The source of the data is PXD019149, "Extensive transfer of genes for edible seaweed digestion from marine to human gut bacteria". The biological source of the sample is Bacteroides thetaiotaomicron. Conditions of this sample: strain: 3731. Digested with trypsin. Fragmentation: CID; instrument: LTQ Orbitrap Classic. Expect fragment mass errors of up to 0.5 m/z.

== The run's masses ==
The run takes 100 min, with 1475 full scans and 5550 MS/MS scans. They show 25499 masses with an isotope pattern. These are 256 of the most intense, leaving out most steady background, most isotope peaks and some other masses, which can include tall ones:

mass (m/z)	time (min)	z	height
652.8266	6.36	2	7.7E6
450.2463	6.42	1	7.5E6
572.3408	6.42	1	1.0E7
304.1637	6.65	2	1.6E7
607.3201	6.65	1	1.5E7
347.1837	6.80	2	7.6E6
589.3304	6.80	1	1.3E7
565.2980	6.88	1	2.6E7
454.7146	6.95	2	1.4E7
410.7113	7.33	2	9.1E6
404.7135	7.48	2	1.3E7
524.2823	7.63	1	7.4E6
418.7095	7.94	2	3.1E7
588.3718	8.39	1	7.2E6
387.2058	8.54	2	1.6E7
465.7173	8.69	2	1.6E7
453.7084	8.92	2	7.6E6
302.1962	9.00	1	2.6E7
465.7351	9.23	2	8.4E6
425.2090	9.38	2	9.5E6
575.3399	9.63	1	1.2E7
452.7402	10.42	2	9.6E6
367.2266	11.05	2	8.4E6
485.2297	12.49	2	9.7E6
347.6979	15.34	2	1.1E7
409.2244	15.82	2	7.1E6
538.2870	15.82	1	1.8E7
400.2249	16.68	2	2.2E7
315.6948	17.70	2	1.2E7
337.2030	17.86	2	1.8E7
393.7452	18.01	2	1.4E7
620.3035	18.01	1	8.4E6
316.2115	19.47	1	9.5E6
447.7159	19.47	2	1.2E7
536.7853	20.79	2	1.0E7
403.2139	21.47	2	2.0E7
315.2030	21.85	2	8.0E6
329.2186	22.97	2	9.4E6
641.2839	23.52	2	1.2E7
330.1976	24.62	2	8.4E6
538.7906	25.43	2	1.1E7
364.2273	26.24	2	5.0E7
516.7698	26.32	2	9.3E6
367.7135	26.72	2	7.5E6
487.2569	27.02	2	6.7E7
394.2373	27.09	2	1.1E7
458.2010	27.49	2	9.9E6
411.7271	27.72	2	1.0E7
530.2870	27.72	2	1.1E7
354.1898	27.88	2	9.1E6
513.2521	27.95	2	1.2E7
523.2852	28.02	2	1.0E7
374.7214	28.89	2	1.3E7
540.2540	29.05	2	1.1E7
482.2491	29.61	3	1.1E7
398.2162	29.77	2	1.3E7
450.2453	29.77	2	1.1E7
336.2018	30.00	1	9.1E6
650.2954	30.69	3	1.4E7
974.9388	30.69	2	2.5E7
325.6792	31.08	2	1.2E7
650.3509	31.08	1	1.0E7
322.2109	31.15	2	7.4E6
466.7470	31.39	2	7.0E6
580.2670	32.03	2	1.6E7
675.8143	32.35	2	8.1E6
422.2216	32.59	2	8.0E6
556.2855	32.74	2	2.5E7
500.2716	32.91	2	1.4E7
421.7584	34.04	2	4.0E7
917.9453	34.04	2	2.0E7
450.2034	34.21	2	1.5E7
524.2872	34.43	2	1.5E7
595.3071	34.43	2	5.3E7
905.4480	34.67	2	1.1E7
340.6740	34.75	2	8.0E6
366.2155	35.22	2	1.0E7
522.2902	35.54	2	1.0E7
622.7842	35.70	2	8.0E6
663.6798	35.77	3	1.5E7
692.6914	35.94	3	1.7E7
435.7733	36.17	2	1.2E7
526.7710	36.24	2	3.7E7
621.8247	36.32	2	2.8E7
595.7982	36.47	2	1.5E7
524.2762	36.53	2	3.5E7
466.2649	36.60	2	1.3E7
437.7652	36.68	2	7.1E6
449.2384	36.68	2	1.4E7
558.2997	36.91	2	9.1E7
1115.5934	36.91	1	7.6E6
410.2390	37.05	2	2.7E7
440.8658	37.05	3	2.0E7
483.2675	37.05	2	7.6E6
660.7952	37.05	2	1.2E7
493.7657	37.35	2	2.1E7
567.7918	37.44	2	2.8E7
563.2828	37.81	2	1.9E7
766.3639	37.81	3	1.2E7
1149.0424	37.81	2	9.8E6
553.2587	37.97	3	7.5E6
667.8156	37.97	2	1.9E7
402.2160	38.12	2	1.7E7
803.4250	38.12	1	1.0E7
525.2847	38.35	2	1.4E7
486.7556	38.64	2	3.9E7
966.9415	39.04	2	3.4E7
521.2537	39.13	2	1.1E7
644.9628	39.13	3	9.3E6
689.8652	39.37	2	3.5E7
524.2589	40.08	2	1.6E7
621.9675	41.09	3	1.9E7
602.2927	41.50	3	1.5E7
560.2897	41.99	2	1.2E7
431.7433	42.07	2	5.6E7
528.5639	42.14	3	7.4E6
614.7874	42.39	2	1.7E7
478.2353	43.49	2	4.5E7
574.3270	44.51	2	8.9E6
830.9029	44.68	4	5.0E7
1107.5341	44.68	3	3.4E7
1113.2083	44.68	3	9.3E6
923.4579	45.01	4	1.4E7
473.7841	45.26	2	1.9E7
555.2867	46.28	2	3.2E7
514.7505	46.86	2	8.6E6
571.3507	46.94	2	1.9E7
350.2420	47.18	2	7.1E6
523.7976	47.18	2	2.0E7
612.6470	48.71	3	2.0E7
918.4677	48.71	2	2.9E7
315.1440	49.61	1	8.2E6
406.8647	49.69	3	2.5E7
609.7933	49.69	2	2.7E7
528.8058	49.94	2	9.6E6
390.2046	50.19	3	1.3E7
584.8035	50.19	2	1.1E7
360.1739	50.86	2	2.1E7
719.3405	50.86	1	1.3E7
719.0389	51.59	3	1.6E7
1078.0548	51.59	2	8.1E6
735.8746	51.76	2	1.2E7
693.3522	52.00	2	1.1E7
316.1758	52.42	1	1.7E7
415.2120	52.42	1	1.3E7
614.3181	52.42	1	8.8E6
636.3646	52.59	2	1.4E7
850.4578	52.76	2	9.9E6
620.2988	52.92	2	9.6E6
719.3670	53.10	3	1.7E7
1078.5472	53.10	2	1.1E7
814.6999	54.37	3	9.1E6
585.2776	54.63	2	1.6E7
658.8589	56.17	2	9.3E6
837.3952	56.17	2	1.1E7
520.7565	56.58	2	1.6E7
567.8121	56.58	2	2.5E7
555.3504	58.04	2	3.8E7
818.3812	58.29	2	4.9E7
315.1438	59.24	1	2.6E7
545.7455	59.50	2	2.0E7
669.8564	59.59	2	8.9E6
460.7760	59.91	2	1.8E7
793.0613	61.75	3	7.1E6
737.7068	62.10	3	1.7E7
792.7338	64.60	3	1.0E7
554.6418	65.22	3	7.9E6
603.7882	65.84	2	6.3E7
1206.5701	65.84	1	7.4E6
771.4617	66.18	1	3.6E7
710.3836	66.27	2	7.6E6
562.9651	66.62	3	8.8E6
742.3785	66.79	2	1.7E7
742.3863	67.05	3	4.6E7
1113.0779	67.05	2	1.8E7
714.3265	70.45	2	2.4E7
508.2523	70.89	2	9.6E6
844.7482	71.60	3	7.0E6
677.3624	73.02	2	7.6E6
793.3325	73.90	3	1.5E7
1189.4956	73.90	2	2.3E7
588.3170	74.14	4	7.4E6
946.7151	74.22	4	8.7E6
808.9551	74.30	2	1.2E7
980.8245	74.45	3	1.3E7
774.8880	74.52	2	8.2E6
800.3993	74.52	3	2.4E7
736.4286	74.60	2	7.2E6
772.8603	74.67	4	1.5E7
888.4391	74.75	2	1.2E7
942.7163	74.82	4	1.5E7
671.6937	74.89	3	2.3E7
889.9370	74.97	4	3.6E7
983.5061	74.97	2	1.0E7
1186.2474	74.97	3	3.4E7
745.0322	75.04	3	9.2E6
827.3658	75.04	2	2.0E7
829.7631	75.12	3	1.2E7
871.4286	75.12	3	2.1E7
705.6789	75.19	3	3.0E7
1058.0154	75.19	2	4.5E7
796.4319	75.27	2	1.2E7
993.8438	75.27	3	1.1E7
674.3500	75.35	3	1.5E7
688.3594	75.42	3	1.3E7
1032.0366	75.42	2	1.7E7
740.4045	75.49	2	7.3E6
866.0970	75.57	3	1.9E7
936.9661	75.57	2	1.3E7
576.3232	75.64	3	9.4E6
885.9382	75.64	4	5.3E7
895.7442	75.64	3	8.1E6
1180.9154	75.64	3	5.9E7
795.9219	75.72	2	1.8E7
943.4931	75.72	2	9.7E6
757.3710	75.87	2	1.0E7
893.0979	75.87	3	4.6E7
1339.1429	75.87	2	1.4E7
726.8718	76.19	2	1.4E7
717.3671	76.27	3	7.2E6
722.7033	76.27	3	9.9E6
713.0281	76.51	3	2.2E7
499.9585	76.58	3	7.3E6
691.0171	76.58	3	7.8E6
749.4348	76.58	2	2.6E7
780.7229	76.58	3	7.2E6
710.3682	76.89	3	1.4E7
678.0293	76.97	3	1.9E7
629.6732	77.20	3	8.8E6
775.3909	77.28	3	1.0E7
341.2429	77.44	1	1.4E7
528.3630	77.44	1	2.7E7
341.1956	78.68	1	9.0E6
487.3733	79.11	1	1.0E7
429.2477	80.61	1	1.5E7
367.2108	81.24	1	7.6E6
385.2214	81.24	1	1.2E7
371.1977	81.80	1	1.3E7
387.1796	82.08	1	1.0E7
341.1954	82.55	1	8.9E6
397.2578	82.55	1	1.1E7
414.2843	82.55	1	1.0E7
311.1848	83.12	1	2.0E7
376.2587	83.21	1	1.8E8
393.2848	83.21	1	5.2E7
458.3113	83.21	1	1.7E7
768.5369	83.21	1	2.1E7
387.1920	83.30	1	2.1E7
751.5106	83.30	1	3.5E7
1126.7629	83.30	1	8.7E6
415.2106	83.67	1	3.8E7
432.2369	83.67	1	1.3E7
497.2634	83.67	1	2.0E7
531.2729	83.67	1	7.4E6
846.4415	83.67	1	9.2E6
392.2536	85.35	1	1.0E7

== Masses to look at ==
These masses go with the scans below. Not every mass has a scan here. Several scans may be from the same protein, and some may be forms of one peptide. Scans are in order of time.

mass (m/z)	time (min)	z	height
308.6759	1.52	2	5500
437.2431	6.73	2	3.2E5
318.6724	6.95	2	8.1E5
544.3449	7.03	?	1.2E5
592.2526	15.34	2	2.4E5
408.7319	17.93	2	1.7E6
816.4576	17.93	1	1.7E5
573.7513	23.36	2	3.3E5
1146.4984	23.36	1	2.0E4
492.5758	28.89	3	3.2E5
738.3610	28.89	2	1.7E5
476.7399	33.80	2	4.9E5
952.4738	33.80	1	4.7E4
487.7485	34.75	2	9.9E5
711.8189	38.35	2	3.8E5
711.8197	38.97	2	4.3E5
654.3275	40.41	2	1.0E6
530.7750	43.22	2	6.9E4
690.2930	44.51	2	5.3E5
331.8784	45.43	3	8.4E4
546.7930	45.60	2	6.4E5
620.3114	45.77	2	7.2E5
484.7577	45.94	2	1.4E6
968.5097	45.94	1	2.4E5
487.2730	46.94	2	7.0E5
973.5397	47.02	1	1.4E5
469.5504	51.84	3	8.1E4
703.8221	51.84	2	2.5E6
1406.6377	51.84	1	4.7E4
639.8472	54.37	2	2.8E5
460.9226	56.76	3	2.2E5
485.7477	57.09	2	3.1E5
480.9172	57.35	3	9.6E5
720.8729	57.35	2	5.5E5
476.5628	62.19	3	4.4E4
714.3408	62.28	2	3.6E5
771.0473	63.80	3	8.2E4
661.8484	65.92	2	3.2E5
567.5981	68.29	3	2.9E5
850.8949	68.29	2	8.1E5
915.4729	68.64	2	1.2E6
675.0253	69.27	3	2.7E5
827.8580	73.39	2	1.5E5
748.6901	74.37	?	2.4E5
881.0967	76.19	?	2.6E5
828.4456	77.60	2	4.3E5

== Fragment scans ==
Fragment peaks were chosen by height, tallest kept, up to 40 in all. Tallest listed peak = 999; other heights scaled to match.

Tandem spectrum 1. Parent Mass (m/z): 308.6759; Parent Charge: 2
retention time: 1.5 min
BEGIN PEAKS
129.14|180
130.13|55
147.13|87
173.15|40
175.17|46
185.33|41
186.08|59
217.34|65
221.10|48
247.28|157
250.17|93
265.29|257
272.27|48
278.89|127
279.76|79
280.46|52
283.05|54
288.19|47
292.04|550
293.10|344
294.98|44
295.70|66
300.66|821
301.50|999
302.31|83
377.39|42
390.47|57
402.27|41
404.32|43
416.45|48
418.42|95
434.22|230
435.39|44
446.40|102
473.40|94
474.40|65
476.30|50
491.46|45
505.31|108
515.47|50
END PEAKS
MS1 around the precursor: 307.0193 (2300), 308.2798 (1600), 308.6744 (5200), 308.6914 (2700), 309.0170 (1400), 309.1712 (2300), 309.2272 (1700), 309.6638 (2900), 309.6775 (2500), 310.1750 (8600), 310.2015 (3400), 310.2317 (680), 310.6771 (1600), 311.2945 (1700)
Sequence: unidentified

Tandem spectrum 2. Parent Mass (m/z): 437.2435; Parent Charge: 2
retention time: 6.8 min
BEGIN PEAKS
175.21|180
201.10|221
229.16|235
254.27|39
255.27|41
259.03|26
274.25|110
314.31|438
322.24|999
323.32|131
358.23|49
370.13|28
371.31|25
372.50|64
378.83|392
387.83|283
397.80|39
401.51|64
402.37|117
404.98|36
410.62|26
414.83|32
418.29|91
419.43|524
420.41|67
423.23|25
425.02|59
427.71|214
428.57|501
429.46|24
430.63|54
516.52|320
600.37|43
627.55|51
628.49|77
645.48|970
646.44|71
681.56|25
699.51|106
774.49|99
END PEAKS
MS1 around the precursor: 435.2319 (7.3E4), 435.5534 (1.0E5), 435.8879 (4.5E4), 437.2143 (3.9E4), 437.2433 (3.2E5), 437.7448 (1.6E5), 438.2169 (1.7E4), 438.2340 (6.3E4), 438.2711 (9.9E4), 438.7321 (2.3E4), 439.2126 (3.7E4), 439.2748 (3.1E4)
Sequence: VEENKVR
Estimated probability: 99%
Explained peaks:
y5	645.48
parent-H2O²⁺	428.57
y5-H2O²⁺	314.31
y6-H2O²⁺	378.83
y4	516.52
y6²⁺	387.83
b2	229.16
a2	201.10
y1	175.21
y3	402.37
y2	274.25
b6	699.51
y6	774.49
y5-NH3	628.49
y5 isotope	646.44
y5-H2O	627.55
b3	358.23
b5	600.37
b6-H2O	681.56

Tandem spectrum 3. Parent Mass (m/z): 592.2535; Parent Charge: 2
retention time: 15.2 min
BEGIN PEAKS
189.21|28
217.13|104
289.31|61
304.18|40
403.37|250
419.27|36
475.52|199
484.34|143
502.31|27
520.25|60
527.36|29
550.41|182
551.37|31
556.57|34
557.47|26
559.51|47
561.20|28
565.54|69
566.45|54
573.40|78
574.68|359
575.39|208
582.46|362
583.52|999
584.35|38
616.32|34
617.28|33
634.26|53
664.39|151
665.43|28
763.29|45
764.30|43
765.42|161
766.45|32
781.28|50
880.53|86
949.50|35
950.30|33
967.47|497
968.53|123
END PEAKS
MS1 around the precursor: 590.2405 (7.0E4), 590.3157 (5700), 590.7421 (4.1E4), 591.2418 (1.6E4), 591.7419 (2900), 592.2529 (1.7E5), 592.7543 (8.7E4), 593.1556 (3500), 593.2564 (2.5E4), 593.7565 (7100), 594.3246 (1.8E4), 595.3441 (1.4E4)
Sequence: SESDTNFNNR
Estimated probability: 99%
Explained peaks:
parent-H2O²⁺	583.52
y8	967.47
y3	403.37
y8-H2O²⁺	475.52
y4	550.41
y6	765.42
y5	664.39
y8²⁺	484.34
y8 isotope	968.53
b2	217.13
y7	880.53
y2	289.31
b5	520.25
b6	634.26
b7	781.28
b7-H2O	763.29
b3	304.18
b4	419.27
y8-H2O	949.50
b6-H2O	616.32
y6 isotope	766.45
y4 isotope	551.37
a2	189.21
y5 isotope	665.43
b5-H2O	502.31

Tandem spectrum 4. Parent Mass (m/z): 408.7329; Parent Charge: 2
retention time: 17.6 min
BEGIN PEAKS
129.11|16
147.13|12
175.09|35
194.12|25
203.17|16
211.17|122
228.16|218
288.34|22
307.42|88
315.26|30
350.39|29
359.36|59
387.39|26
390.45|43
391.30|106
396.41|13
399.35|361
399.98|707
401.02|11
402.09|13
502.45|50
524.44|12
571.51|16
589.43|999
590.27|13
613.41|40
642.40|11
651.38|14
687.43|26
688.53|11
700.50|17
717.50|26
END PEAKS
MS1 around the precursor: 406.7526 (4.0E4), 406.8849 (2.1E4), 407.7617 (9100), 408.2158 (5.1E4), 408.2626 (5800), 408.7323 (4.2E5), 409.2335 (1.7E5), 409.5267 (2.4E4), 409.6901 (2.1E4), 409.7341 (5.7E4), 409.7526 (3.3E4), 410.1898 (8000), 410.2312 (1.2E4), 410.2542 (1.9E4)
Sequence: VQSDVIR
Estimated probability: 95%
Explained peaks:
y5	589.43
parent-H2O²⁺	399.98
b2	228.16
b2-NH3	211.17
y6²⁺	359.36
y4	502.45
y1	175.09
b3	315.26
y6-H2O²⁺	350.39
y6	717.50
y3	387.39
y2	288.34
y5 isotope	590.27
b6	642.40

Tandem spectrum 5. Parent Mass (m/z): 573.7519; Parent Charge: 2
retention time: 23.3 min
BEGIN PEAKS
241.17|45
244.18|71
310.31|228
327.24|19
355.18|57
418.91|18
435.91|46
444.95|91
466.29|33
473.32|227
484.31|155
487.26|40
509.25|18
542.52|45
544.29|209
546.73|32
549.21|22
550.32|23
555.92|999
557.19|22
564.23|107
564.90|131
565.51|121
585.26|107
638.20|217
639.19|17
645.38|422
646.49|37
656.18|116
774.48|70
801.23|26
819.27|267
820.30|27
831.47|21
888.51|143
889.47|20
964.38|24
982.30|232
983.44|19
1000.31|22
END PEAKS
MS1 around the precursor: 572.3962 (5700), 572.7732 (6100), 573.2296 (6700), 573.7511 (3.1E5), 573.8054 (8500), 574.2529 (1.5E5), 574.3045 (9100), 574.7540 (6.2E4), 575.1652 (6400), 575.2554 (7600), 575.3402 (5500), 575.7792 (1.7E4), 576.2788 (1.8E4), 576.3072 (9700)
Sequence: EEGGETAYYK
Estimated probability: 99%
Explained peaks:
y5	645.38
y2	310.31
y3	473.32
y4	544.29
b5-H2O	484.31
y8	888.51
parent-H2O²⁺	564.90
b6-H2O	585.26
y8²⁺	444.95
y6	774.48
b4-H2O	355.18
y8-H2O²⁺	435.91
b2-H2O	241.17
y5 isotope	646.49
y7	831.47
y8 isotope	889.47

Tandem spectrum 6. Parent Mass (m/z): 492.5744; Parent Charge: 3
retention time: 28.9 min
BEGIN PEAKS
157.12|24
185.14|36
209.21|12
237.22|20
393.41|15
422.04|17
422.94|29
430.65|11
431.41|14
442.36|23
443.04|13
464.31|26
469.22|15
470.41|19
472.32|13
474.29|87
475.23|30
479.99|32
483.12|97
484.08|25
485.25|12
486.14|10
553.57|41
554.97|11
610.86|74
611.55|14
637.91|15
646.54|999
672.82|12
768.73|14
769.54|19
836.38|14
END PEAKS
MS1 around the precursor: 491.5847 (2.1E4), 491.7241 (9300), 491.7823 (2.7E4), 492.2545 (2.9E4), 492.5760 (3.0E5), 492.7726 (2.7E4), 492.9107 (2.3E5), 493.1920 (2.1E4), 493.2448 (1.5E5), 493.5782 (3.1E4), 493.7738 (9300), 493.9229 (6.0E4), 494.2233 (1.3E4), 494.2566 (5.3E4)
Sequence: ALADNKPDENFNK
Estimated probability: 90%
Explained peaks:
y11²⁺	646.54
y10²⁺	610.86
y9²⁺	553.57
b2	185.14
a2	157.12

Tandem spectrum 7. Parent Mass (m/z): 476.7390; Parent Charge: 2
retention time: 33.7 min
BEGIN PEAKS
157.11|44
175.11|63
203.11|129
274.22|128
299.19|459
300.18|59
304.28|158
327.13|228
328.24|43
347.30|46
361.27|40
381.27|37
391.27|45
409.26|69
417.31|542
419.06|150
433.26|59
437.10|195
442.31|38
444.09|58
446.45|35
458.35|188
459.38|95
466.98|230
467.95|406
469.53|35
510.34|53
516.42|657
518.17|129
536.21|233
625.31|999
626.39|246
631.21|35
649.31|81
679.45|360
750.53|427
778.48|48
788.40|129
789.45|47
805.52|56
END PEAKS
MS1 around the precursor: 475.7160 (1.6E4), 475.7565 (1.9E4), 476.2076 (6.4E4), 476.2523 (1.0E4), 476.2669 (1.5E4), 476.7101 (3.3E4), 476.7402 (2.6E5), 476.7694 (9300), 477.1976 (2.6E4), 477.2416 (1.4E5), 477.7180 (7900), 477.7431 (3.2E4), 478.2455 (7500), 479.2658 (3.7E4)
Sequence: SDAYVLER
Estimated probability: 99%
Explained peaks:
y4	516.42
y3	417.31
y6	750.53
parent-H2O²⁺	467.95
y5	679.45
b5	536.21
b4	437.10
y2	304.28
b4-H2O	419.06
b5-H2O	518.17
b2	203.11
b3	274.22
b6	649.31
a4	409.26
y7²⁺	433.26
b7	778.48
y1-H2O	157.11

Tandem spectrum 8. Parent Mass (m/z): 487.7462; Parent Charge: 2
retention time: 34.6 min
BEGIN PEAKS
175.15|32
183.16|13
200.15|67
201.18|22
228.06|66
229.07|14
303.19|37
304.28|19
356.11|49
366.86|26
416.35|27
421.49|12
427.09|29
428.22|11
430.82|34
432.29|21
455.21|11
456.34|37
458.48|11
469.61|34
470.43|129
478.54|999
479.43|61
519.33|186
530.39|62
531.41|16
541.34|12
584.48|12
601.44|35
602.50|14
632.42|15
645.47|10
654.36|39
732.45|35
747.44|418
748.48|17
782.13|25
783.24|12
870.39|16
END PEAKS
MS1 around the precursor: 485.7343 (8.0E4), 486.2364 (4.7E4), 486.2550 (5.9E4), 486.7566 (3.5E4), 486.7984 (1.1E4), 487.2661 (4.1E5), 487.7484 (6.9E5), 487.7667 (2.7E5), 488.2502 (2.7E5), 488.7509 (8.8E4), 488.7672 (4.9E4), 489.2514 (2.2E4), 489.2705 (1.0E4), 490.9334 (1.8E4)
Sequence: unidentified

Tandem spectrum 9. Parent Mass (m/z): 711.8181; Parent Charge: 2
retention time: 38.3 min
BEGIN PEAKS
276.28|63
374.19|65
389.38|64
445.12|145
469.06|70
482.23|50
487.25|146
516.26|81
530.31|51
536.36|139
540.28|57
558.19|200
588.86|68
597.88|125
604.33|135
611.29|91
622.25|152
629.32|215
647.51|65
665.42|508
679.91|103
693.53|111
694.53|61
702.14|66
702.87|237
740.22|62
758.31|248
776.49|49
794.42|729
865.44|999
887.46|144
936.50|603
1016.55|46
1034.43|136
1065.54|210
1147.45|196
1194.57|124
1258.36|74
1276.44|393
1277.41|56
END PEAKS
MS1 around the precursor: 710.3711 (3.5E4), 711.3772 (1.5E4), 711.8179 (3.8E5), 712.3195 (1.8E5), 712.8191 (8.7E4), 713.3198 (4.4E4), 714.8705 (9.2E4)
Sequence: IDEEAAEEM(ox)IEK
Estimated probability: 99%
Explained peaks:
y7	865.44
y6	794.42
y8	936.50
y5	665.42
b11	1276.44
b7	758.31
parent-H2O²⁺	702.87
b6	629.32
y9	1065.54
b5	558.19
b10	1147.45
b4	487.25
b8	887.46
y4	536.36
b9	1034.43
y10²⁺	597.88
y10	1194.57
b6-H2O	611.29
y10-H2O²⁺	588.86
y3	389.38
y2	276.28
b7-H2O	740.22
b5-H2O	540.28
b11 isotope	1277.41
a5	530.31
y6-H2O	776.49
b9-H2O	1016.55

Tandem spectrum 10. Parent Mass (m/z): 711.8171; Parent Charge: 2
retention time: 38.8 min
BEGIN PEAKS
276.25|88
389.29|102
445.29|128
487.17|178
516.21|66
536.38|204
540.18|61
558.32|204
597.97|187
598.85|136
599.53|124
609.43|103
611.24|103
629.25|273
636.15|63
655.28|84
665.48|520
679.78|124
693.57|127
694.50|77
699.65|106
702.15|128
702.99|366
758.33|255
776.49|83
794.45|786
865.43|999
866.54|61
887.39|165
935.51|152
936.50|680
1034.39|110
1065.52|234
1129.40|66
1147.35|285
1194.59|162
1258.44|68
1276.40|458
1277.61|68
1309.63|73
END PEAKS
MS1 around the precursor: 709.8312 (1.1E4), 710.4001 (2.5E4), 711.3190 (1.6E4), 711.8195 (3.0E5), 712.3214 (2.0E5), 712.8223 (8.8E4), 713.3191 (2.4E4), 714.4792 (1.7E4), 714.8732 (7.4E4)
The same precursor as scan 9. Shared peaks include that scan's y4, y5, y6, y7, y8, y9, y10 and y10²⁺.
Sequence: IDEEAAEEM(ox)IEK
Estimated probability: 99%
Explained peaks:
y7	865.43
y6	794.45
y8	936.50
y5	665.48
b11	1276.40
parent-H2O²⁺	702.99
b6	629.25
b7	758.33
y9	1065.52
y4	536.38
b5	558.32
y10²⁺	597.97
b4	487.17
b8	887.39
y10	1194.59
b9	1034.39
b6-H2O	611.24
y3	389.29
y2	276.25
y11²⁺	655.28
y11	1309.63
b11-H2O	1258.44
b10-H2O	1129.40
y7 isotope	866.54
b5-H2O	540.18

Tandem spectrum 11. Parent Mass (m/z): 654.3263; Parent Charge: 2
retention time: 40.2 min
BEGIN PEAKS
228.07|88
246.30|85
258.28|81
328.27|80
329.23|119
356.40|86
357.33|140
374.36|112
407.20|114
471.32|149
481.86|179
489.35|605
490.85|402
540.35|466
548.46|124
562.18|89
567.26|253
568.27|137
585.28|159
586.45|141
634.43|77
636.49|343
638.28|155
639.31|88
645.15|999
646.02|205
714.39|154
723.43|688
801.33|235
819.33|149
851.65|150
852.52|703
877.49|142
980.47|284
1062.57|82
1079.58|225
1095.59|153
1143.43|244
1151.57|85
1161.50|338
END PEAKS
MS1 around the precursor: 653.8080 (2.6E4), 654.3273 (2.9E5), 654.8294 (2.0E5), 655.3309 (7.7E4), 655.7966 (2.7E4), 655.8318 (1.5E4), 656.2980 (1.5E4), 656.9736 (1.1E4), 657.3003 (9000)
Sequence: EVVQEAYDQVK
Estimated probability: 99%
Explained peaks:
parent-H2O²⁺	645.15
y7	852.52
y6	723.43
y4	489.35
y9²⁺	540.35
y8²⁺	490.85
b10	1161.50
y8	980.47
b5-H2O	567.26
b10-H2O	1143.43
b7-H2O	801.33
y9	1079.58
y8-H2O²⁺	481.86
b5	585.28
b6-H2O	638.28
y4-H2O	471.32
b7	819.33
y3-NH3	357.33
y3	374.36
y2-H2O	228.07
y3-H2O	356.40
y2	246.30
b9	1062.57
b3	328.27
y5-H2O	634.43

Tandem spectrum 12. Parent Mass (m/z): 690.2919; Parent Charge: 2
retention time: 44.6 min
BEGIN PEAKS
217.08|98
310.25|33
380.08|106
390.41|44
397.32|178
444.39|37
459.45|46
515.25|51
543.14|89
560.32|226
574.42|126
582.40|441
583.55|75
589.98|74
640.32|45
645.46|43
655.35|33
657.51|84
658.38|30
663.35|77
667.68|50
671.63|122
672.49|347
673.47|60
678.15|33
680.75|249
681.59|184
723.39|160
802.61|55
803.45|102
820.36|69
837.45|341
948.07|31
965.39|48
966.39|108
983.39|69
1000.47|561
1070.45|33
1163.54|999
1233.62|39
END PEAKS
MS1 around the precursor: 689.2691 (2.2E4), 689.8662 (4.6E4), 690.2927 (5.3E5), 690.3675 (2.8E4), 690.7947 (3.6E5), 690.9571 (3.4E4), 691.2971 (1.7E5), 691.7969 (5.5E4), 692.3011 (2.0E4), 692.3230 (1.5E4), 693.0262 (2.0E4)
Sequence: SEYYNYYSYK
Estimated probability: 99%
Explained peaks:
y8	1163.54
y7	1000.47
y8²⁺	582.40
y6	837.45
y4	560.32
y3	397.32
y5	723.39
b7-NH3	966.39
b3	380.08
b6-NH3	803.45
b2	217.08
b4	543.14
b7	983.39
a4	515.25
b7-H2O	965.39
b5-NH3	640.32
b9	1233.62
b8	1070.45
y2	310.25

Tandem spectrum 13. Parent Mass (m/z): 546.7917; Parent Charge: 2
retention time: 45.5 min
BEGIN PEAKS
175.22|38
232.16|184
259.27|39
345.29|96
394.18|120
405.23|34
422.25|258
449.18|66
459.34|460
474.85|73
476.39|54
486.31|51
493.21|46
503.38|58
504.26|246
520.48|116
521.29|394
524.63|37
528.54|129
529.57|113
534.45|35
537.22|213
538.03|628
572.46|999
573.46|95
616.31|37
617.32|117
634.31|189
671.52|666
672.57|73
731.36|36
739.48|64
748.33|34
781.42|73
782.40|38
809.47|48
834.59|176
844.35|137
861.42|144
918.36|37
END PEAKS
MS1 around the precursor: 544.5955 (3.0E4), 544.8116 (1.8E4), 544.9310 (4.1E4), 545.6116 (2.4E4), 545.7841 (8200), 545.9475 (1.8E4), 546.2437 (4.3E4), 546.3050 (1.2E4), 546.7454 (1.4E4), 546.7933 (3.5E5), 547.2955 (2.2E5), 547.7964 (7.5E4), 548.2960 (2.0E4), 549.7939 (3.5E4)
Sequence: SGNYVINIGR
Estimated probability: 99%
Explained peaks:
y5	572.46
y6	671.52
parent-H2O²⁺	538.03
y4	459.34
b5	521.29
b4	422.25
b5-NH3	504.26
b6	634.31
y2	232.16
y7	834.59
b8	861.42
a4	394.18
b6-NH3	617.32
y3	345.29
y5 isotope	573.46
y6 isotope	672.57
y8²⁺	474.85
a5	493.21
b3	259.27
y1	175.22
b6-H2O	616.31
b7-NH3	731.36
b7	748.33
b4-NH3	405.23

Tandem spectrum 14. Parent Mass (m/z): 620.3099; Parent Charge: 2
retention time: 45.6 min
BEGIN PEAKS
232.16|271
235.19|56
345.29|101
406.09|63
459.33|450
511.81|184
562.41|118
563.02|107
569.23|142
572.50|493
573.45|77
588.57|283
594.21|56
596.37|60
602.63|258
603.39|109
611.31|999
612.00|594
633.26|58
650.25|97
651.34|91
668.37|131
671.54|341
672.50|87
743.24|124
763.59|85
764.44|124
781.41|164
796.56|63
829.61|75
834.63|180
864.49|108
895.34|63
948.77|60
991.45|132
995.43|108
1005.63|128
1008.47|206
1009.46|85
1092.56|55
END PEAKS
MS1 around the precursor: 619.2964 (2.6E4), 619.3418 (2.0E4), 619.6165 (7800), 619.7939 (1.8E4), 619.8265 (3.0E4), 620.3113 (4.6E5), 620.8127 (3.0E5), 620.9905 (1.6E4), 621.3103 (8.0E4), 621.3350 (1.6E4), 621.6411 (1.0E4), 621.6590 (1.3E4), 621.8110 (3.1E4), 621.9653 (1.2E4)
Against scan 13, the neutral mass is about 147.04 Da heavier. The peaks in common include that scan's y2, y3, y4, y5, y6 and y7. Moved by the same mass: scan 13's b3 to 406.09 (b4 here), b4 to 569.23 (b5 here), b5 to 668.37 (b6 here), b6 to 781.41 (b7 here), b7 to 895.34 (b8 here).
Sequence: M(ox)SGNYVINIGR
Estimated probability: 99%
Explained peaks:
parent-H2O²⁺	611.31
y5	572.50
y4	459.33
y6	671.54
y2	232.16
b9	1008.47
y7	834.63
b7	781.41
b5	569.23
b9-NH3	991.45
b6	668.37
y9	1005.63
b7-NH3	764.44
y3	345.29
b6-H2O	650.25
y6 isotope	672.50
b9 isotope	1009.46
y5 isotope	573.45
b8	895.34
b4	406.09
y8	948.77
b2	235.19
y10	1092.56

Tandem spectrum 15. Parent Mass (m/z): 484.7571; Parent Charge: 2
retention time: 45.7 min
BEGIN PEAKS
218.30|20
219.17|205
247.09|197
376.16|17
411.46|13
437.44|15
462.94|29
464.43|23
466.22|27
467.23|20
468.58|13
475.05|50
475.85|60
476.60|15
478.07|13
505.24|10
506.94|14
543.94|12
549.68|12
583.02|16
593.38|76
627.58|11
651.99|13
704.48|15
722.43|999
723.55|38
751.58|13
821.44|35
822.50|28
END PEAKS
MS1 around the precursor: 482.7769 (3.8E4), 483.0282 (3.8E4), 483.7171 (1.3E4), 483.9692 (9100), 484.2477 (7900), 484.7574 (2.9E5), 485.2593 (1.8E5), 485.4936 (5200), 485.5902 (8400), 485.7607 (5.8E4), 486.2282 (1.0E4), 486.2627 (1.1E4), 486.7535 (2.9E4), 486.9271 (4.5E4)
Sequence: FVEEFVAK
Estimated probability: 99%
Explained peaks:
y6	722.43
a2	219.17
b2	247.09
y5	593.38
parent-H2O²⁺	475.85
y6 isotope	723.55
y7	821.44
y4	464.43

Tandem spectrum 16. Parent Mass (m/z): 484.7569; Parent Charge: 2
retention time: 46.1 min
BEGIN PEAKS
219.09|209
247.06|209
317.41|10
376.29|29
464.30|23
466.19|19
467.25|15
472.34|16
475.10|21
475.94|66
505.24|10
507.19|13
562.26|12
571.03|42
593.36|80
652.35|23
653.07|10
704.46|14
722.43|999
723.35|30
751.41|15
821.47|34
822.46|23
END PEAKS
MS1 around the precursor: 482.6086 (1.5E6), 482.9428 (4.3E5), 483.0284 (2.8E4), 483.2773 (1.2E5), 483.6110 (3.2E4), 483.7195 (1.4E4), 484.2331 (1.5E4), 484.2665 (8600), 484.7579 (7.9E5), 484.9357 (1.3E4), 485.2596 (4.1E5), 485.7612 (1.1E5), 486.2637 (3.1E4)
Same precursor as scan 15 and at about the same time. The peaks in common include scan 15's b2, y4, y5, y6 and y7.
Sequence: FVEEFVAK
Estimated probability: 99%
Explained peaks:
y6	722.43
a2	219.09
b2	247.06
y5	593.36
parent-H2O²⁺	475.94
y7	821.47
y6 isotope	723.35
b3	376.29
b7	822.46
y4	464.30
b5	652.35
b6	751.41
b4	505.24

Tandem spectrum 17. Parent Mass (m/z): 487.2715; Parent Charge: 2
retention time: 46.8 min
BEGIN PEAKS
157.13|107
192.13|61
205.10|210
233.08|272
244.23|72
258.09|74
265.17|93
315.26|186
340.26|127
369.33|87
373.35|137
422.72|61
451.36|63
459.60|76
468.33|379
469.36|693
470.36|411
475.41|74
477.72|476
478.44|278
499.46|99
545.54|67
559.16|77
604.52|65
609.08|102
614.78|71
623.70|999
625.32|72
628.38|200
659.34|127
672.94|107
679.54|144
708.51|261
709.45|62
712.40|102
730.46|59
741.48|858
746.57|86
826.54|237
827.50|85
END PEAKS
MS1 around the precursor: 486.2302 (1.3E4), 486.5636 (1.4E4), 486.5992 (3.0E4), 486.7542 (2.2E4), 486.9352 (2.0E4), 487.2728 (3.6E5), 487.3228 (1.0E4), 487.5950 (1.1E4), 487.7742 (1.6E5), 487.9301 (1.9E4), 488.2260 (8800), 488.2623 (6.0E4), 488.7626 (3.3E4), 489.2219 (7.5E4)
Sequence: TMLEAIAPK
Estimated probability: 99%
Explained peaks:
y7	741.48
parent-H2O²⁺	478.44
b2	233.08
a2	205.10
y6	628.38
y3	315.26
b6	659.34
b7-H2O	712.40
y5	499.46
b4	475.41
y2	244.23
b7	730.46

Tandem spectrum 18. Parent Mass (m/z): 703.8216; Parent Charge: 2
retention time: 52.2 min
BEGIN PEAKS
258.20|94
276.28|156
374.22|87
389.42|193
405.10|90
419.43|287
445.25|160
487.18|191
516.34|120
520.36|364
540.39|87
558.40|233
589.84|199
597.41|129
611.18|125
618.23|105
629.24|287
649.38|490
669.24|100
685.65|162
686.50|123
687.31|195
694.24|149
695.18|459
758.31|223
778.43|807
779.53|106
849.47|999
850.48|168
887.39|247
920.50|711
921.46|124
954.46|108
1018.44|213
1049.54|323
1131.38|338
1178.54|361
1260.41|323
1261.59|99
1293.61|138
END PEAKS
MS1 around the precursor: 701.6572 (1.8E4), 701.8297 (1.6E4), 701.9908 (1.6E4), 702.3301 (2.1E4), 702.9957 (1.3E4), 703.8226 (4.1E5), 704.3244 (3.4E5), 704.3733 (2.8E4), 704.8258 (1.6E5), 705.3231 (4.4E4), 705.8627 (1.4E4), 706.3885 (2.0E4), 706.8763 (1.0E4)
Compared with scan 10, this peptide measures about 15.99 Da lighter. The peaks in common include scan 10's b4, b5, b6, b7, b8, y2 and y3. Shifted by that mass: that scan's b9 to 1018.44, y4 to 520.36, y5 to 649.38, y6 to 778.43, y7 to 849.47.
Sequence: IDEEAAEEMIEK
Estimated probability: 99%
Explained peaks:
y7	849.47
y6	778.43
y8	920.50
y5	649.38
parent-H2O²⁺	695.18
y4	520.36
y10	1178.54
y9	1049.54
b6	629.24
b8	887.39
b5	558.40
b7	758.31
b9	1018.44
y10²⁺	589.84
y3	389.42
b4	487.18
y7 isotope	850.48
y2	276.28
y11	1293.61
y8 isotope	921.46
y9-H2O²⁺	516.34
y6 isotope	779.53
y2-H2O	258.20
b5-H2O	540.39

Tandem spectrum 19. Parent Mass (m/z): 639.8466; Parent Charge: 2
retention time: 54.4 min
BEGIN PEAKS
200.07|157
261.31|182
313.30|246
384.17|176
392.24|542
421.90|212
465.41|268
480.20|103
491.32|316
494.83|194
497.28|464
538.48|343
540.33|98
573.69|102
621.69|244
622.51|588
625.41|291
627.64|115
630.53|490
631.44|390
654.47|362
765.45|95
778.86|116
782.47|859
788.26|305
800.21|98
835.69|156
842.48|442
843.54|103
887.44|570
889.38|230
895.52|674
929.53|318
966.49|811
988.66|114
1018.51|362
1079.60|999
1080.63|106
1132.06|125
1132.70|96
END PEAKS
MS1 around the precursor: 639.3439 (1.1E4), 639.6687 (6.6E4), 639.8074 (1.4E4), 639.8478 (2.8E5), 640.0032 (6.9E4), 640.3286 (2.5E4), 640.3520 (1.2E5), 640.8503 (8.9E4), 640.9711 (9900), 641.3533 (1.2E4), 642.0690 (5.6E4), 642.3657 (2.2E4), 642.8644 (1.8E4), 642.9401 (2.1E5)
Sequence: AQLAIQYVMNK
Estimated probability: 99%
Explained peaks:
y9	1079.60
y6	782.47
y8	966.49
y7	895.52
b8	887.44
y3	392.24
parent-H2O²⁺	630.53
b5	497.28
y5	654.47
b9	1018.51
y4	491.32
b7	788.26
b6	625.41
b3	313.30
y2	261.31
b4	384.17
b2	200.07
y9 isotope	1080.63
b5-NH3	480.20
y9²⁺	540.33
b10	1132.70
y6-NH3	765.45

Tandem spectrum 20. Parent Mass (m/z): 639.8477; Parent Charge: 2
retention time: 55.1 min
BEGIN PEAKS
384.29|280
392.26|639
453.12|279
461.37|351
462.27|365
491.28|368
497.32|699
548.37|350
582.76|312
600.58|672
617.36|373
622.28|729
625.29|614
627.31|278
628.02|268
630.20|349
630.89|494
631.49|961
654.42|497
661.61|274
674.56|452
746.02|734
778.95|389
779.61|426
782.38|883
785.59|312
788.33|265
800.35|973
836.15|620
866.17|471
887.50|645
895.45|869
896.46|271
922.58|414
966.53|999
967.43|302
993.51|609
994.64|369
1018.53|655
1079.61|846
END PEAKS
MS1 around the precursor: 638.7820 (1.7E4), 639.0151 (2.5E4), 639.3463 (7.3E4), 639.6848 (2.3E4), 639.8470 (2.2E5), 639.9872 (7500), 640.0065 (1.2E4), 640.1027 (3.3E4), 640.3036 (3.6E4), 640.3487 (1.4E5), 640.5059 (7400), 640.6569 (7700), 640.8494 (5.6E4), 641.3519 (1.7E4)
Same precursor as scan 19. Shared peaks include scan 19's b9, y3, y4, y5, y6, y7, y8 and y9.
Sequence: AQLAIQYVMNK
Estimated probability: 99%
Explained peaks:
y8	966.53
y6	782.38
y7	895.45
y9	1079.61
b5	497.32
b9	1018.53
b8	887.50
y3	392.26
b6	625.29
y5	654.42
parent-H2O²⁺	630.89
y4	491.28
y8 isotope	967.43
b4	384.29
y7 isotope	896.46
b7	788.33

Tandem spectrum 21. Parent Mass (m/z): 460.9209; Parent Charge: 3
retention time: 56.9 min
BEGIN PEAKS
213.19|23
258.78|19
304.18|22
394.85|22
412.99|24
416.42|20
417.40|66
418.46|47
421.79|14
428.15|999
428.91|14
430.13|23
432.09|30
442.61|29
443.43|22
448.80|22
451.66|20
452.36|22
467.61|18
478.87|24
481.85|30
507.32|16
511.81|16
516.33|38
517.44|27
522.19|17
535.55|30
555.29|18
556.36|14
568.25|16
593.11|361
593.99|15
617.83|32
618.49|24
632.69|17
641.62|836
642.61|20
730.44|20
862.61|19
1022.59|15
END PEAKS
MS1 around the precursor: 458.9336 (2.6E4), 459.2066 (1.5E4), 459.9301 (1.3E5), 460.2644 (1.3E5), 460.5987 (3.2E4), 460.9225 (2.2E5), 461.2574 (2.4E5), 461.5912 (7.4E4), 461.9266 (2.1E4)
Sequence: VPDLLLHAYPDK
Estimated probability: 99%
Explained peaks:
y11³⁺	428.15
y11²⁺	641.62
y10²⁺ or y5	593.11
b11²⁺	617.83
y9²⁺	535.55
y8²⁺	478.87
b8²⁺	430.13
b7²⁺	394.85
b9	1022.59

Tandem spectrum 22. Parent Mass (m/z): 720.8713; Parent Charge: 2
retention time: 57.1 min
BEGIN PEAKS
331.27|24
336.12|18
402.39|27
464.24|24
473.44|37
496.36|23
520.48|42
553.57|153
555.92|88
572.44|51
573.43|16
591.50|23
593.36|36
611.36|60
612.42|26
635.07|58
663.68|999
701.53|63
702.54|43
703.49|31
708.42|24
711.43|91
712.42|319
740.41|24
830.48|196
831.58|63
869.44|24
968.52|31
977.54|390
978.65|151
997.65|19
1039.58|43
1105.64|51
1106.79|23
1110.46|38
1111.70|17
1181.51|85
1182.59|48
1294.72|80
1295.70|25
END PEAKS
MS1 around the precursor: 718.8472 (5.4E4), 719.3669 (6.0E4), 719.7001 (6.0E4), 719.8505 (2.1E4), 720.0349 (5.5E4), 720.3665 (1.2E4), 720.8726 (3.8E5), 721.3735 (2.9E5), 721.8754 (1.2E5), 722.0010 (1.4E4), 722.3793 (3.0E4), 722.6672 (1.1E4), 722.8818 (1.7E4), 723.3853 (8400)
Sequence: DGYKFEEVAAAIK
Estimated probability: 99%
Explained peaks:
y12²⁺	663.68
y9	977.54
y8	830.48
y10²⁺	553.57
y9 isotope	978.65
parent-H2O²⁺	711.43
b10²⁺	555.92
b11	1181.51
b12	1294.72
y7	701.53
y8 isotope	831.58
b5	611.36
y11²⁺	635.07
y6	572.44
y10	1105.64
b11 isotope	1182.59
b9	1039.58
b10	1110.46
y5	473.44
b5-H2O	593.36
b8	968.52
y4	402.39
b5 isotope	612.42
b12 isotope	1295.70
b4	464.24
b6	740.41
y3	331.27
b7	869.44
y10 isotope	1106.79
b3	336.12
y6 isotope	573.43

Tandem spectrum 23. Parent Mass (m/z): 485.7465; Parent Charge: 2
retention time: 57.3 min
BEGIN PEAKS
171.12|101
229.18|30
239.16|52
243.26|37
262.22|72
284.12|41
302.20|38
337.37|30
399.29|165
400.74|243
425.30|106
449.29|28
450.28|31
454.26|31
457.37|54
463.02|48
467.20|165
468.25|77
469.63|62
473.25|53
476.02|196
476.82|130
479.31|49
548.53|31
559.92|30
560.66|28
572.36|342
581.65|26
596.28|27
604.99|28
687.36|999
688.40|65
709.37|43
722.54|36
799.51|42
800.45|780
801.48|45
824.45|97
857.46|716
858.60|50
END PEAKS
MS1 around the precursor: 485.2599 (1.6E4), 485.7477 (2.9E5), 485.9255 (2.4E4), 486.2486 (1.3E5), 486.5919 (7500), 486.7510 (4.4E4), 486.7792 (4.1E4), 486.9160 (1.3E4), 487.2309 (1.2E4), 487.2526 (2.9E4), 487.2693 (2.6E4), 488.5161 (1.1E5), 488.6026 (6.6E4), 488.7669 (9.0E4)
Sequence: LGIDFYDK
Estimated probability: 99%
Explained peaks:
y5	687.36
y6	800.45
y7	857.46
y4	572.36
y6²⁺	400.74
b4	399.29
y3	425.30
b2	171.12
b7	824.45
y2	262.22
y5 isotope	688.40
y7 isotope	858.60
y6 isotope	801.48
b6	709.37
b3	284.12

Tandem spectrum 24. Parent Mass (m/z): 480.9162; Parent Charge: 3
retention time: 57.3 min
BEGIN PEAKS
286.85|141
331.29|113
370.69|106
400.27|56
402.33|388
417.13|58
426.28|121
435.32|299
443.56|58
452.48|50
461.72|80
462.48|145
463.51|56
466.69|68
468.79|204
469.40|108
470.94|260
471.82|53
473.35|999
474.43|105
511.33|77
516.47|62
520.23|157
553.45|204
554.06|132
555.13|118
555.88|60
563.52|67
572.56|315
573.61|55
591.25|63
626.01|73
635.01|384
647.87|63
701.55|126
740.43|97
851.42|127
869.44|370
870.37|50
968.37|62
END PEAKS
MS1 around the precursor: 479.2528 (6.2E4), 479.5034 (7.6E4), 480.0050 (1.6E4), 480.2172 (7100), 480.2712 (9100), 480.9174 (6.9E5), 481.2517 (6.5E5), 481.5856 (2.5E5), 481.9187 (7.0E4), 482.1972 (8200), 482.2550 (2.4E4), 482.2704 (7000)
Same neutral mass as scan 22, in a different charge state and at about the same time. Shared peaks include that scan's b8, y3, y4, y5, y6, y7, y10²⁺ and y11²⁺.
Sequence: DGYKFEEVAAAIK
Estimated probability: 99%
Explained peaks:
y5	473.35
y4	402.33
y11²⁺	635.01
b7	869.44
y6	572.56
b7²⁺	435.32
y10²⁺	553.45
b9²⁺	520.23
y6²⁺	286.85
b7-H2O	851.42
y7	701.55
b7-H2O²⁺	426.28
y3	331.29
b6²⁺	370.69
y5 isotope	474.43
b6	740.43
b9-H2O²⁺	511.33
y11-H2O²⁺	626.01
b11²⁺	591.25
b12²⁺	647.87
b8	968.37
y6 isotope	573.61
b7 isotope	870.37

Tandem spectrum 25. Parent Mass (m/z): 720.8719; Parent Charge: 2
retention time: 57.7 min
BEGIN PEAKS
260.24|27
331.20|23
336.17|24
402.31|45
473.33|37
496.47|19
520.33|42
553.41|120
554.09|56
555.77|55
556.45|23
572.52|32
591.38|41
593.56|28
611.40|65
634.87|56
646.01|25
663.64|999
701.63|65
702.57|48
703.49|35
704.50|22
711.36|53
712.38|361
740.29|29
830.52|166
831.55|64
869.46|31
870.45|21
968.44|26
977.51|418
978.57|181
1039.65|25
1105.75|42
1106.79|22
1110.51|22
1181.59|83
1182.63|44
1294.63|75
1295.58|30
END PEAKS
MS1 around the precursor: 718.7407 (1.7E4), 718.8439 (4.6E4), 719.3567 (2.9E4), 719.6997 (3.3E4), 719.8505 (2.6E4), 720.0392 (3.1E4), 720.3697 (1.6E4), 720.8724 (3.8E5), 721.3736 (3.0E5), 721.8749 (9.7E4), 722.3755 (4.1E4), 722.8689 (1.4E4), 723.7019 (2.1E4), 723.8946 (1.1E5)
The same precursor as scan 22. The peaks in common include scan 22's y6, y7, y8, y9, y10, y10²⁺, y11²⁺ and y12²⁺.
Sequence: DGYKFEEVAAAIK
Estimated probability: 99%
Explained peaks:
y12²⁺	663.64
y9	977.51
y9 isotope	978.57
y8	830.52
y10²⁺	553.41
b11	1181.59
b12	1294.63
b5	611.40
y7	701.63
y8 isotope	831.55
y11²⁺	634.87
y4	402.31
b11 isotope	1182.63
y10	1105.75
y5	473.33
y6	572.52
b7	869.46
b12 isotope	1295.58
b6	740.29
y2	260.24
b8	968.44
b9	1039.65
b3	336.17
y3	331.20
y10 isotope	1106.79
b10	1110.51
b7 isotope	870.45

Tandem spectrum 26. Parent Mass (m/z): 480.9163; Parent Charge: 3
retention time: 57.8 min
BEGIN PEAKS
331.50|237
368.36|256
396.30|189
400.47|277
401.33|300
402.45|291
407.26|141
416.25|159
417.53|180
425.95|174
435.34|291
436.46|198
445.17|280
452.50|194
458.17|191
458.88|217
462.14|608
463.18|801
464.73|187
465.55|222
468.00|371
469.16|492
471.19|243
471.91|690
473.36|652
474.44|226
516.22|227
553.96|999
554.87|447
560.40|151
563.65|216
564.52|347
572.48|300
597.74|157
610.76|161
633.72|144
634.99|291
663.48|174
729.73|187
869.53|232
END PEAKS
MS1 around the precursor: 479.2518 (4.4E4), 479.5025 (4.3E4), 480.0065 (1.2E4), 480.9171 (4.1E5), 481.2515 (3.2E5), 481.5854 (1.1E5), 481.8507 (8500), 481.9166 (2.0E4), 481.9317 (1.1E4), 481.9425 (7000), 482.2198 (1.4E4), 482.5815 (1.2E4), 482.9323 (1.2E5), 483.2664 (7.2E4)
The same precursor as scan 24. The peaks in common include that scan's b7, b7²⁺, y3, y4, y5, y6 and y11²⁺.
Sequence: DGYKFEEVAAAIK
Estimated probability: 99%
Explained peaks:
y5	473.36
y6	572.48
b7²⁺	435.34
y11²⁺	634.99
y4	402.45
y3	331.50
b7	869.53
y5 isotope	474.44
y12²⁺	663.48

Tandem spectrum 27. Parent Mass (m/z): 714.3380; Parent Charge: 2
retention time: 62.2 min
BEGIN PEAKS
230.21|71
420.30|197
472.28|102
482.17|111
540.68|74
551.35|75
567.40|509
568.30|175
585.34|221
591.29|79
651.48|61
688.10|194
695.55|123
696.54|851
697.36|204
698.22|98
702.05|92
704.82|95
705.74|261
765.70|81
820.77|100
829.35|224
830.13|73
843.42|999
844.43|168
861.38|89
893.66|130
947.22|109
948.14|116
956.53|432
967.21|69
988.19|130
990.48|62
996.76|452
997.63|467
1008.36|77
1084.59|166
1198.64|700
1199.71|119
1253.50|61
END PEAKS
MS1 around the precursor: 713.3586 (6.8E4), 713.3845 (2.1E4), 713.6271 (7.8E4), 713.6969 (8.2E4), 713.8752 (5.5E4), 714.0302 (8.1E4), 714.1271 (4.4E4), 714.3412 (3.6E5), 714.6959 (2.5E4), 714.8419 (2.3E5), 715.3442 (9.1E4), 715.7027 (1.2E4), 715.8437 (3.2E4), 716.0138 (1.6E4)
Sequence: TQNQLFEFNMR
Estimated probability: 99%
Explained peaks:
y6	843.42
y5	696.54
y9	1198.64
y4	567.40
y7	956.53
b5	585.34
y5 isotope	697.36
y3	420.30
y8	1084.59
y9 isotope	1199.71
b4	472.28
b7	861.38
b8	1008.36
b2	230.21
b8-H2O	990.48
b10	1253.50

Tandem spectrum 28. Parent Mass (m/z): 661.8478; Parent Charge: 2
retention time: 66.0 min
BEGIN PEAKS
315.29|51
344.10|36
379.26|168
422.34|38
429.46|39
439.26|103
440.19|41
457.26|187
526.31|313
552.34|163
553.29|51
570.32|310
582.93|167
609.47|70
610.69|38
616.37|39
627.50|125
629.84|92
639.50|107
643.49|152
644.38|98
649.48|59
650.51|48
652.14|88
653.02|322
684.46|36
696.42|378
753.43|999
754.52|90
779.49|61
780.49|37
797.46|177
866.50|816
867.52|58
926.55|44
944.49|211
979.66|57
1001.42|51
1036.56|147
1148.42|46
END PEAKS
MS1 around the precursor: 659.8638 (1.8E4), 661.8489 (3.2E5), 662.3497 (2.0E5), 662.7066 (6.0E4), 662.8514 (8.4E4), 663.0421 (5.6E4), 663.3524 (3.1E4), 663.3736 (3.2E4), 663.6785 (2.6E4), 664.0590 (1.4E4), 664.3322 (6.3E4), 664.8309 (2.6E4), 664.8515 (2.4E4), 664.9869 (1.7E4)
Sequence: ASQGIIGGLFGM(ox)R
Estimated probability: 99%
Explained peaks:
y7	753.43
y8	866.50
y6	696.42
parent-H2O²⁺	653.02
y4	526.31
b6	570.32
b10	944.49
b5	457.26
b9	797.46
y3	379.26
y11²⁺	582.93
b6-H2O	552.34
y10	1036.56
b7	627.50
y5	639.50
b5-H2O	439.26
y7 isotope	754.52
b7-H2O	609.47
b9-H2O	779.49
y8 isotope	867.52
y9	979.66
b10-H2O	926.55
b8	684.46
b4	344.10

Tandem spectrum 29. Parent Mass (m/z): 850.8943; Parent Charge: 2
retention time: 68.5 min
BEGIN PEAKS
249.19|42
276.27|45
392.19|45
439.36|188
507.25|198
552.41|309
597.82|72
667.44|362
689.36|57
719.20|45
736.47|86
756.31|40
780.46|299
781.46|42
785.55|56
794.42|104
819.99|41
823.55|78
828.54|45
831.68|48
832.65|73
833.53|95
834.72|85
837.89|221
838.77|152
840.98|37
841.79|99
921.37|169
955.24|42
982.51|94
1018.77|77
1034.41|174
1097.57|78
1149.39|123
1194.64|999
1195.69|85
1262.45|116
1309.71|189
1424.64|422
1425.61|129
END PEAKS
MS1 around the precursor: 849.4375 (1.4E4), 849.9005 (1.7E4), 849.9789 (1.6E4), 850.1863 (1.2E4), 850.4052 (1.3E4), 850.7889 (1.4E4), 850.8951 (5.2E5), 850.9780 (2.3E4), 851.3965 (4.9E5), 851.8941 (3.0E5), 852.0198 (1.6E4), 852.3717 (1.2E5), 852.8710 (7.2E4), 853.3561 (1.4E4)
Sequence: IYDDPDMALDLYTR
Estimated probability: 99%
Explained peaks:
y10	1194.64
y12	1424.64
y5	667.44
y4	552.41
y6	780.46
b4	507.25
y11	1309.71
y3	439.36
b9	1034.41
b8	921.37
b10	1149.39
b11	1262.45
y13²⁺	794.42
parent-H2O²⁺	841.79
y7-H2O	833.53
y8	982.51
y10 isotope	1195.69
y9	1097.57
y10²⁺	597.82
y13-H2O²⁺	785.55
y2	276.27
b6	719.20
b3	392.19
y6 isotope	781.46
a2	249.19

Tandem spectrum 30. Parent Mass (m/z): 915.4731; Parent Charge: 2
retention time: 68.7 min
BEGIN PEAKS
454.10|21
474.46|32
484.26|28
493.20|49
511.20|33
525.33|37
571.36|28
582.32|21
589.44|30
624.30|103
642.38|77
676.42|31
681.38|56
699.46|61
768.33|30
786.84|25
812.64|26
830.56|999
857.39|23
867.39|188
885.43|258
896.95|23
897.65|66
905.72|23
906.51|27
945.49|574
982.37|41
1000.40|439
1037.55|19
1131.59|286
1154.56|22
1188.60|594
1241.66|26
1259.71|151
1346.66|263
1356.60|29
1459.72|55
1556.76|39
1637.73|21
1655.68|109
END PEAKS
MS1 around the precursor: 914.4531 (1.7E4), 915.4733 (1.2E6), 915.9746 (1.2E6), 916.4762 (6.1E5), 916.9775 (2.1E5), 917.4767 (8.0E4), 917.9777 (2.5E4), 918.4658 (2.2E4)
Sequence: AVSIISAGWDPGSDSIVR
Estimated probability: 99%
Explained peaks:
y8 or y16²⁺	830.56
y11	1188.60
y9	945.49
b10	1000.40
y10	1131.59
y13	1346.66
b9	885.43
b9-H2O	867.39
y12	1259.71
b17	1655.68
b7-H2O	624.30
b7	642.38
b8	699.46
b8-H2O	681.38
y14	1459.72
b16	1556.76
y4	474.46
y6	676.42
y5	589.44
b14	1356.60
b5	484.26
parent-H2O²⁺	906.51
y15²⁺	786.84
b12	1154.56
b17-H2O	1637.73

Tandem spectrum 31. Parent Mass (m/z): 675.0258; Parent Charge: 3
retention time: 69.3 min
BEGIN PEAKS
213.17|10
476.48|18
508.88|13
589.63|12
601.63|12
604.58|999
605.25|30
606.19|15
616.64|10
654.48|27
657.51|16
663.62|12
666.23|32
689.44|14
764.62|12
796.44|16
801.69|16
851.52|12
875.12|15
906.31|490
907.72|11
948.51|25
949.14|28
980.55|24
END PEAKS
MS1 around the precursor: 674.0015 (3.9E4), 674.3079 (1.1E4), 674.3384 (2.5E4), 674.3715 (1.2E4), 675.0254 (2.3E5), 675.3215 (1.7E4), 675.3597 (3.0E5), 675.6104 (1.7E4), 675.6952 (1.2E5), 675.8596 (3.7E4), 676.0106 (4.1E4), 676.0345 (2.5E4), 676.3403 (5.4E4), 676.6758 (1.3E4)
Sequence: LVPSVDALLDM(ox)GHGVNLTR
Estimated probability: 60%
Explained peaks:
y17³⁺	604.58
y17²⁺	906.31
b12-H2O²⁺	605.25
a7	654.48

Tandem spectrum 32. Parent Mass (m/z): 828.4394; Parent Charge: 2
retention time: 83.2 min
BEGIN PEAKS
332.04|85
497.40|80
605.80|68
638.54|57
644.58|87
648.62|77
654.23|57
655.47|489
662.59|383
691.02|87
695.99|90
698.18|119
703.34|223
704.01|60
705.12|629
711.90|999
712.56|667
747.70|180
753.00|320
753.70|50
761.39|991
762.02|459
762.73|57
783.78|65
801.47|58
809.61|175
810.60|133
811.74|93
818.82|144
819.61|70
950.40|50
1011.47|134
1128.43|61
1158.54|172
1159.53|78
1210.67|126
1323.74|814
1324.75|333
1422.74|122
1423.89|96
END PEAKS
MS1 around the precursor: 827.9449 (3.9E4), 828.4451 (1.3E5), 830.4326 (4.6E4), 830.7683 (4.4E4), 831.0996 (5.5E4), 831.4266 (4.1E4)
Sequence: LGLNVFSDNHLIVVD selected as M+1
Estimated probability: 25%
Explained peaks:
b13²⁺	711.90
b14²⁺	761.39
b12	1323.74
b12²⁺	662.59
b12 isotope	1324.75
y7	809.61
y10	1158.54
parent-H2O²⁺	818.82
y9	1011.47
b11	1210.67
b13	1422.74
b13 isotope	1423.89
b6	644.58
y3	332.04
b5	497.40
y10 isotope	1159.53
b11²⁺	605.80

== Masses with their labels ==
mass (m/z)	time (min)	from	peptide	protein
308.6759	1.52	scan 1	unlabelled	-
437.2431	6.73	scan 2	VEENKVR	Copper resistance protein NlpE (A0A6I0SDJ7)
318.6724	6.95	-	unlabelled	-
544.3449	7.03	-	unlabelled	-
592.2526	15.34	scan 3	SESDTNFNNR	glsA
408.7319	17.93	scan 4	VQSDVIR	Cytidylate kinase-like family protein (A0A943DPI4)
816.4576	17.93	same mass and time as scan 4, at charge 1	VQSDVIR	Cytidylate kinase-like family protein (A0A943DPI4)
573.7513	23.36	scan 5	EEGGETAYYK	Copper resistance protein NlpE (A0A6I0SDJ7)
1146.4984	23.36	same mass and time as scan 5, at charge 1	EEGGETAYYK	Copper resistance protein NlpE (A0A6I0SDJ7)
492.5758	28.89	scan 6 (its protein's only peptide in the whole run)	ALADNKPDENFNK	secDF (rests on one peptide)
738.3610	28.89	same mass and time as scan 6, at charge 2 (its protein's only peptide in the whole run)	ALADNKPDENFNK	secDF (rests on one peptide)
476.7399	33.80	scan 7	SDAYVLER	purN
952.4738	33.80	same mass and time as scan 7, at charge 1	SDAYVLER	purN
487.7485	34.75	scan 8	unlabelled	-
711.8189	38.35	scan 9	IDEEAAEEM(ox)IEK	Cytidylate kinase-like family protein (A0A943DPI4)
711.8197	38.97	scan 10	IDEEAAEEM(ox)IEK	Cytidylate kinase-like family protein (A0A943DPI4)
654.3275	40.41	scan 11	EVVQEAYDQVK	glsA
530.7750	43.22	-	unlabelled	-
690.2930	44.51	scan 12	SEYYNYYSYK	Cytidylate kinase-like family protein (A0A943DPI4)
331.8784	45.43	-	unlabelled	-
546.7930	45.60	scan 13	SGNYVINIGR	Cytidylate kinase-like family protein (A0A943DPI4)
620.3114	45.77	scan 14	M(ox)SGNYVINIGR	Cytidylate kinase-like family protein (A0A943DPI4)
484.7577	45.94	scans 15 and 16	FVEEFVAK	Cytidylate kinase-like family protein (A0A943DPI4)
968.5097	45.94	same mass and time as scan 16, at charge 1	FVEEFVAK	Cytidylate kinase-like family protein (A0A943DPI4)
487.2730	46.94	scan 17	TMLEAIAPK	Meso-diaminopimelate D-dehydrogenase (A0A943HT58)
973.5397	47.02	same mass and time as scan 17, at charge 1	TMLEAIAPK	Meso-diaminopimelate D-dehydrogenase (A0A943HT58)
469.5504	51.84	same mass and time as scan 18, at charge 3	IDEEAAEEMIEK	Cytidylate kinase-like family protein (A0A943DPI4)
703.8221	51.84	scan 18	IDEEAAEEMIEK	Cytidylate kinase-like family protein (A0A943DPI4)
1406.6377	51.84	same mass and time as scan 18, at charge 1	IDEEAAEEMIEK	Cytidylate kinase-like family protein (A0A943DPI4)
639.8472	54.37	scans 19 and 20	AQLAIQYVMNK	glsA
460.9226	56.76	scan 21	VPDLLLHAYPDK	purN
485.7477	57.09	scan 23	LGIDFYDK	Cytidylate kinase-like family protein (A0A943DPI4)
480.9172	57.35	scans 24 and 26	DGYKFEEVAAAIK	Meso-diaminopimelate D-dehydrogenase (A0A943HT58)
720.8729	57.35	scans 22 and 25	DGYKFEEVAAAIK	Meso-diaminopimelate D-dehydrogenase (A0A943HT58)
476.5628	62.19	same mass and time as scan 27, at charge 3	TQNQLFEFNMR	Meso-diaminopimelate D-dehydrogenase (A0A943HT58)
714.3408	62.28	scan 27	TQNQLFEFNMR	Meso-diaminopimelate D-dehydrogenase (A0A943HT58)
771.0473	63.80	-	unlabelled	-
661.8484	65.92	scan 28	ASQGIIGGLFGM(ox)R	Cytidylate kinase-like family protein (A0A943DPI4)
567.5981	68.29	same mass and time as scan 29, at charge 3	IYDDPDMALDLYTR	glsA
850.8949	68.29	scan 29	IYDDPDMALDLYTR	glsA
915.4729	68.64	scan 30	AVSIISAGWDPGSDSIVR	Meso-diaminopimelate D-dehydrogenase (A0A943HT58)
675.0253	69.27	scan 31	LVPSVDALLDM(ox)GHGVNLTR (uncertain)	Meso-diaminopimelate D-dehydrogenase (A0A943HT58), if the peptide is right
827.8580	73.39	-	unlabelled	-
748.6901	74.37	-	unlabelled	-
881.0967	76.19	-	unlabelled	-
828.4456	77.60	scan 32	LGLNVFSDNHLIVVD selected as M+1 (only a guess)	glsA, if the peptide is right

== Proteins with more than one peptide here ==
- Scans 2 and 5: 2 peptides of Copper resistance protein NlpE (GAN59_02680, A0A6I0SDJ7). These scans cover residues 106-122 of its 144 residues.
- Scans 3, 11, 19, 20 and 29: 4 peptides of Glutaminase (glsA, Q8A4M8). These scans cover residues 12-22, 164-173, 185-198 and 296-306 of its 321 residues. Scan 32 may belong here too.
- Scans 4, 9, 10, 12, 13, 14, 15, 16, 18, 23 and 28: 8 peptides of Cytidylate kinase-like family protein (KHY35_12670, A0A943DPI4). These scans cover residues 1-11, 28-35, 59-71, 94-100, 147-158, 164-173 and 198-205 of its 211 residues.
- Scans 7 and 21: 2 peptides of Phosphoribosylglycinamide formyltransferase (purN, A0AAP3SBM8). These scans cover residues 56-63 and 106-117 of its 208 residues.
- Scans 17, 22, 24, 25, 26, 27 and 30: 4 peptides of Meso-diaminopimelate D-dehydrogenase (KHY35_18925, A0A943HT58). These scans cover residues 113-139, 189-201 and 240-250 of its 299 residues. Scan 31 may belong here too.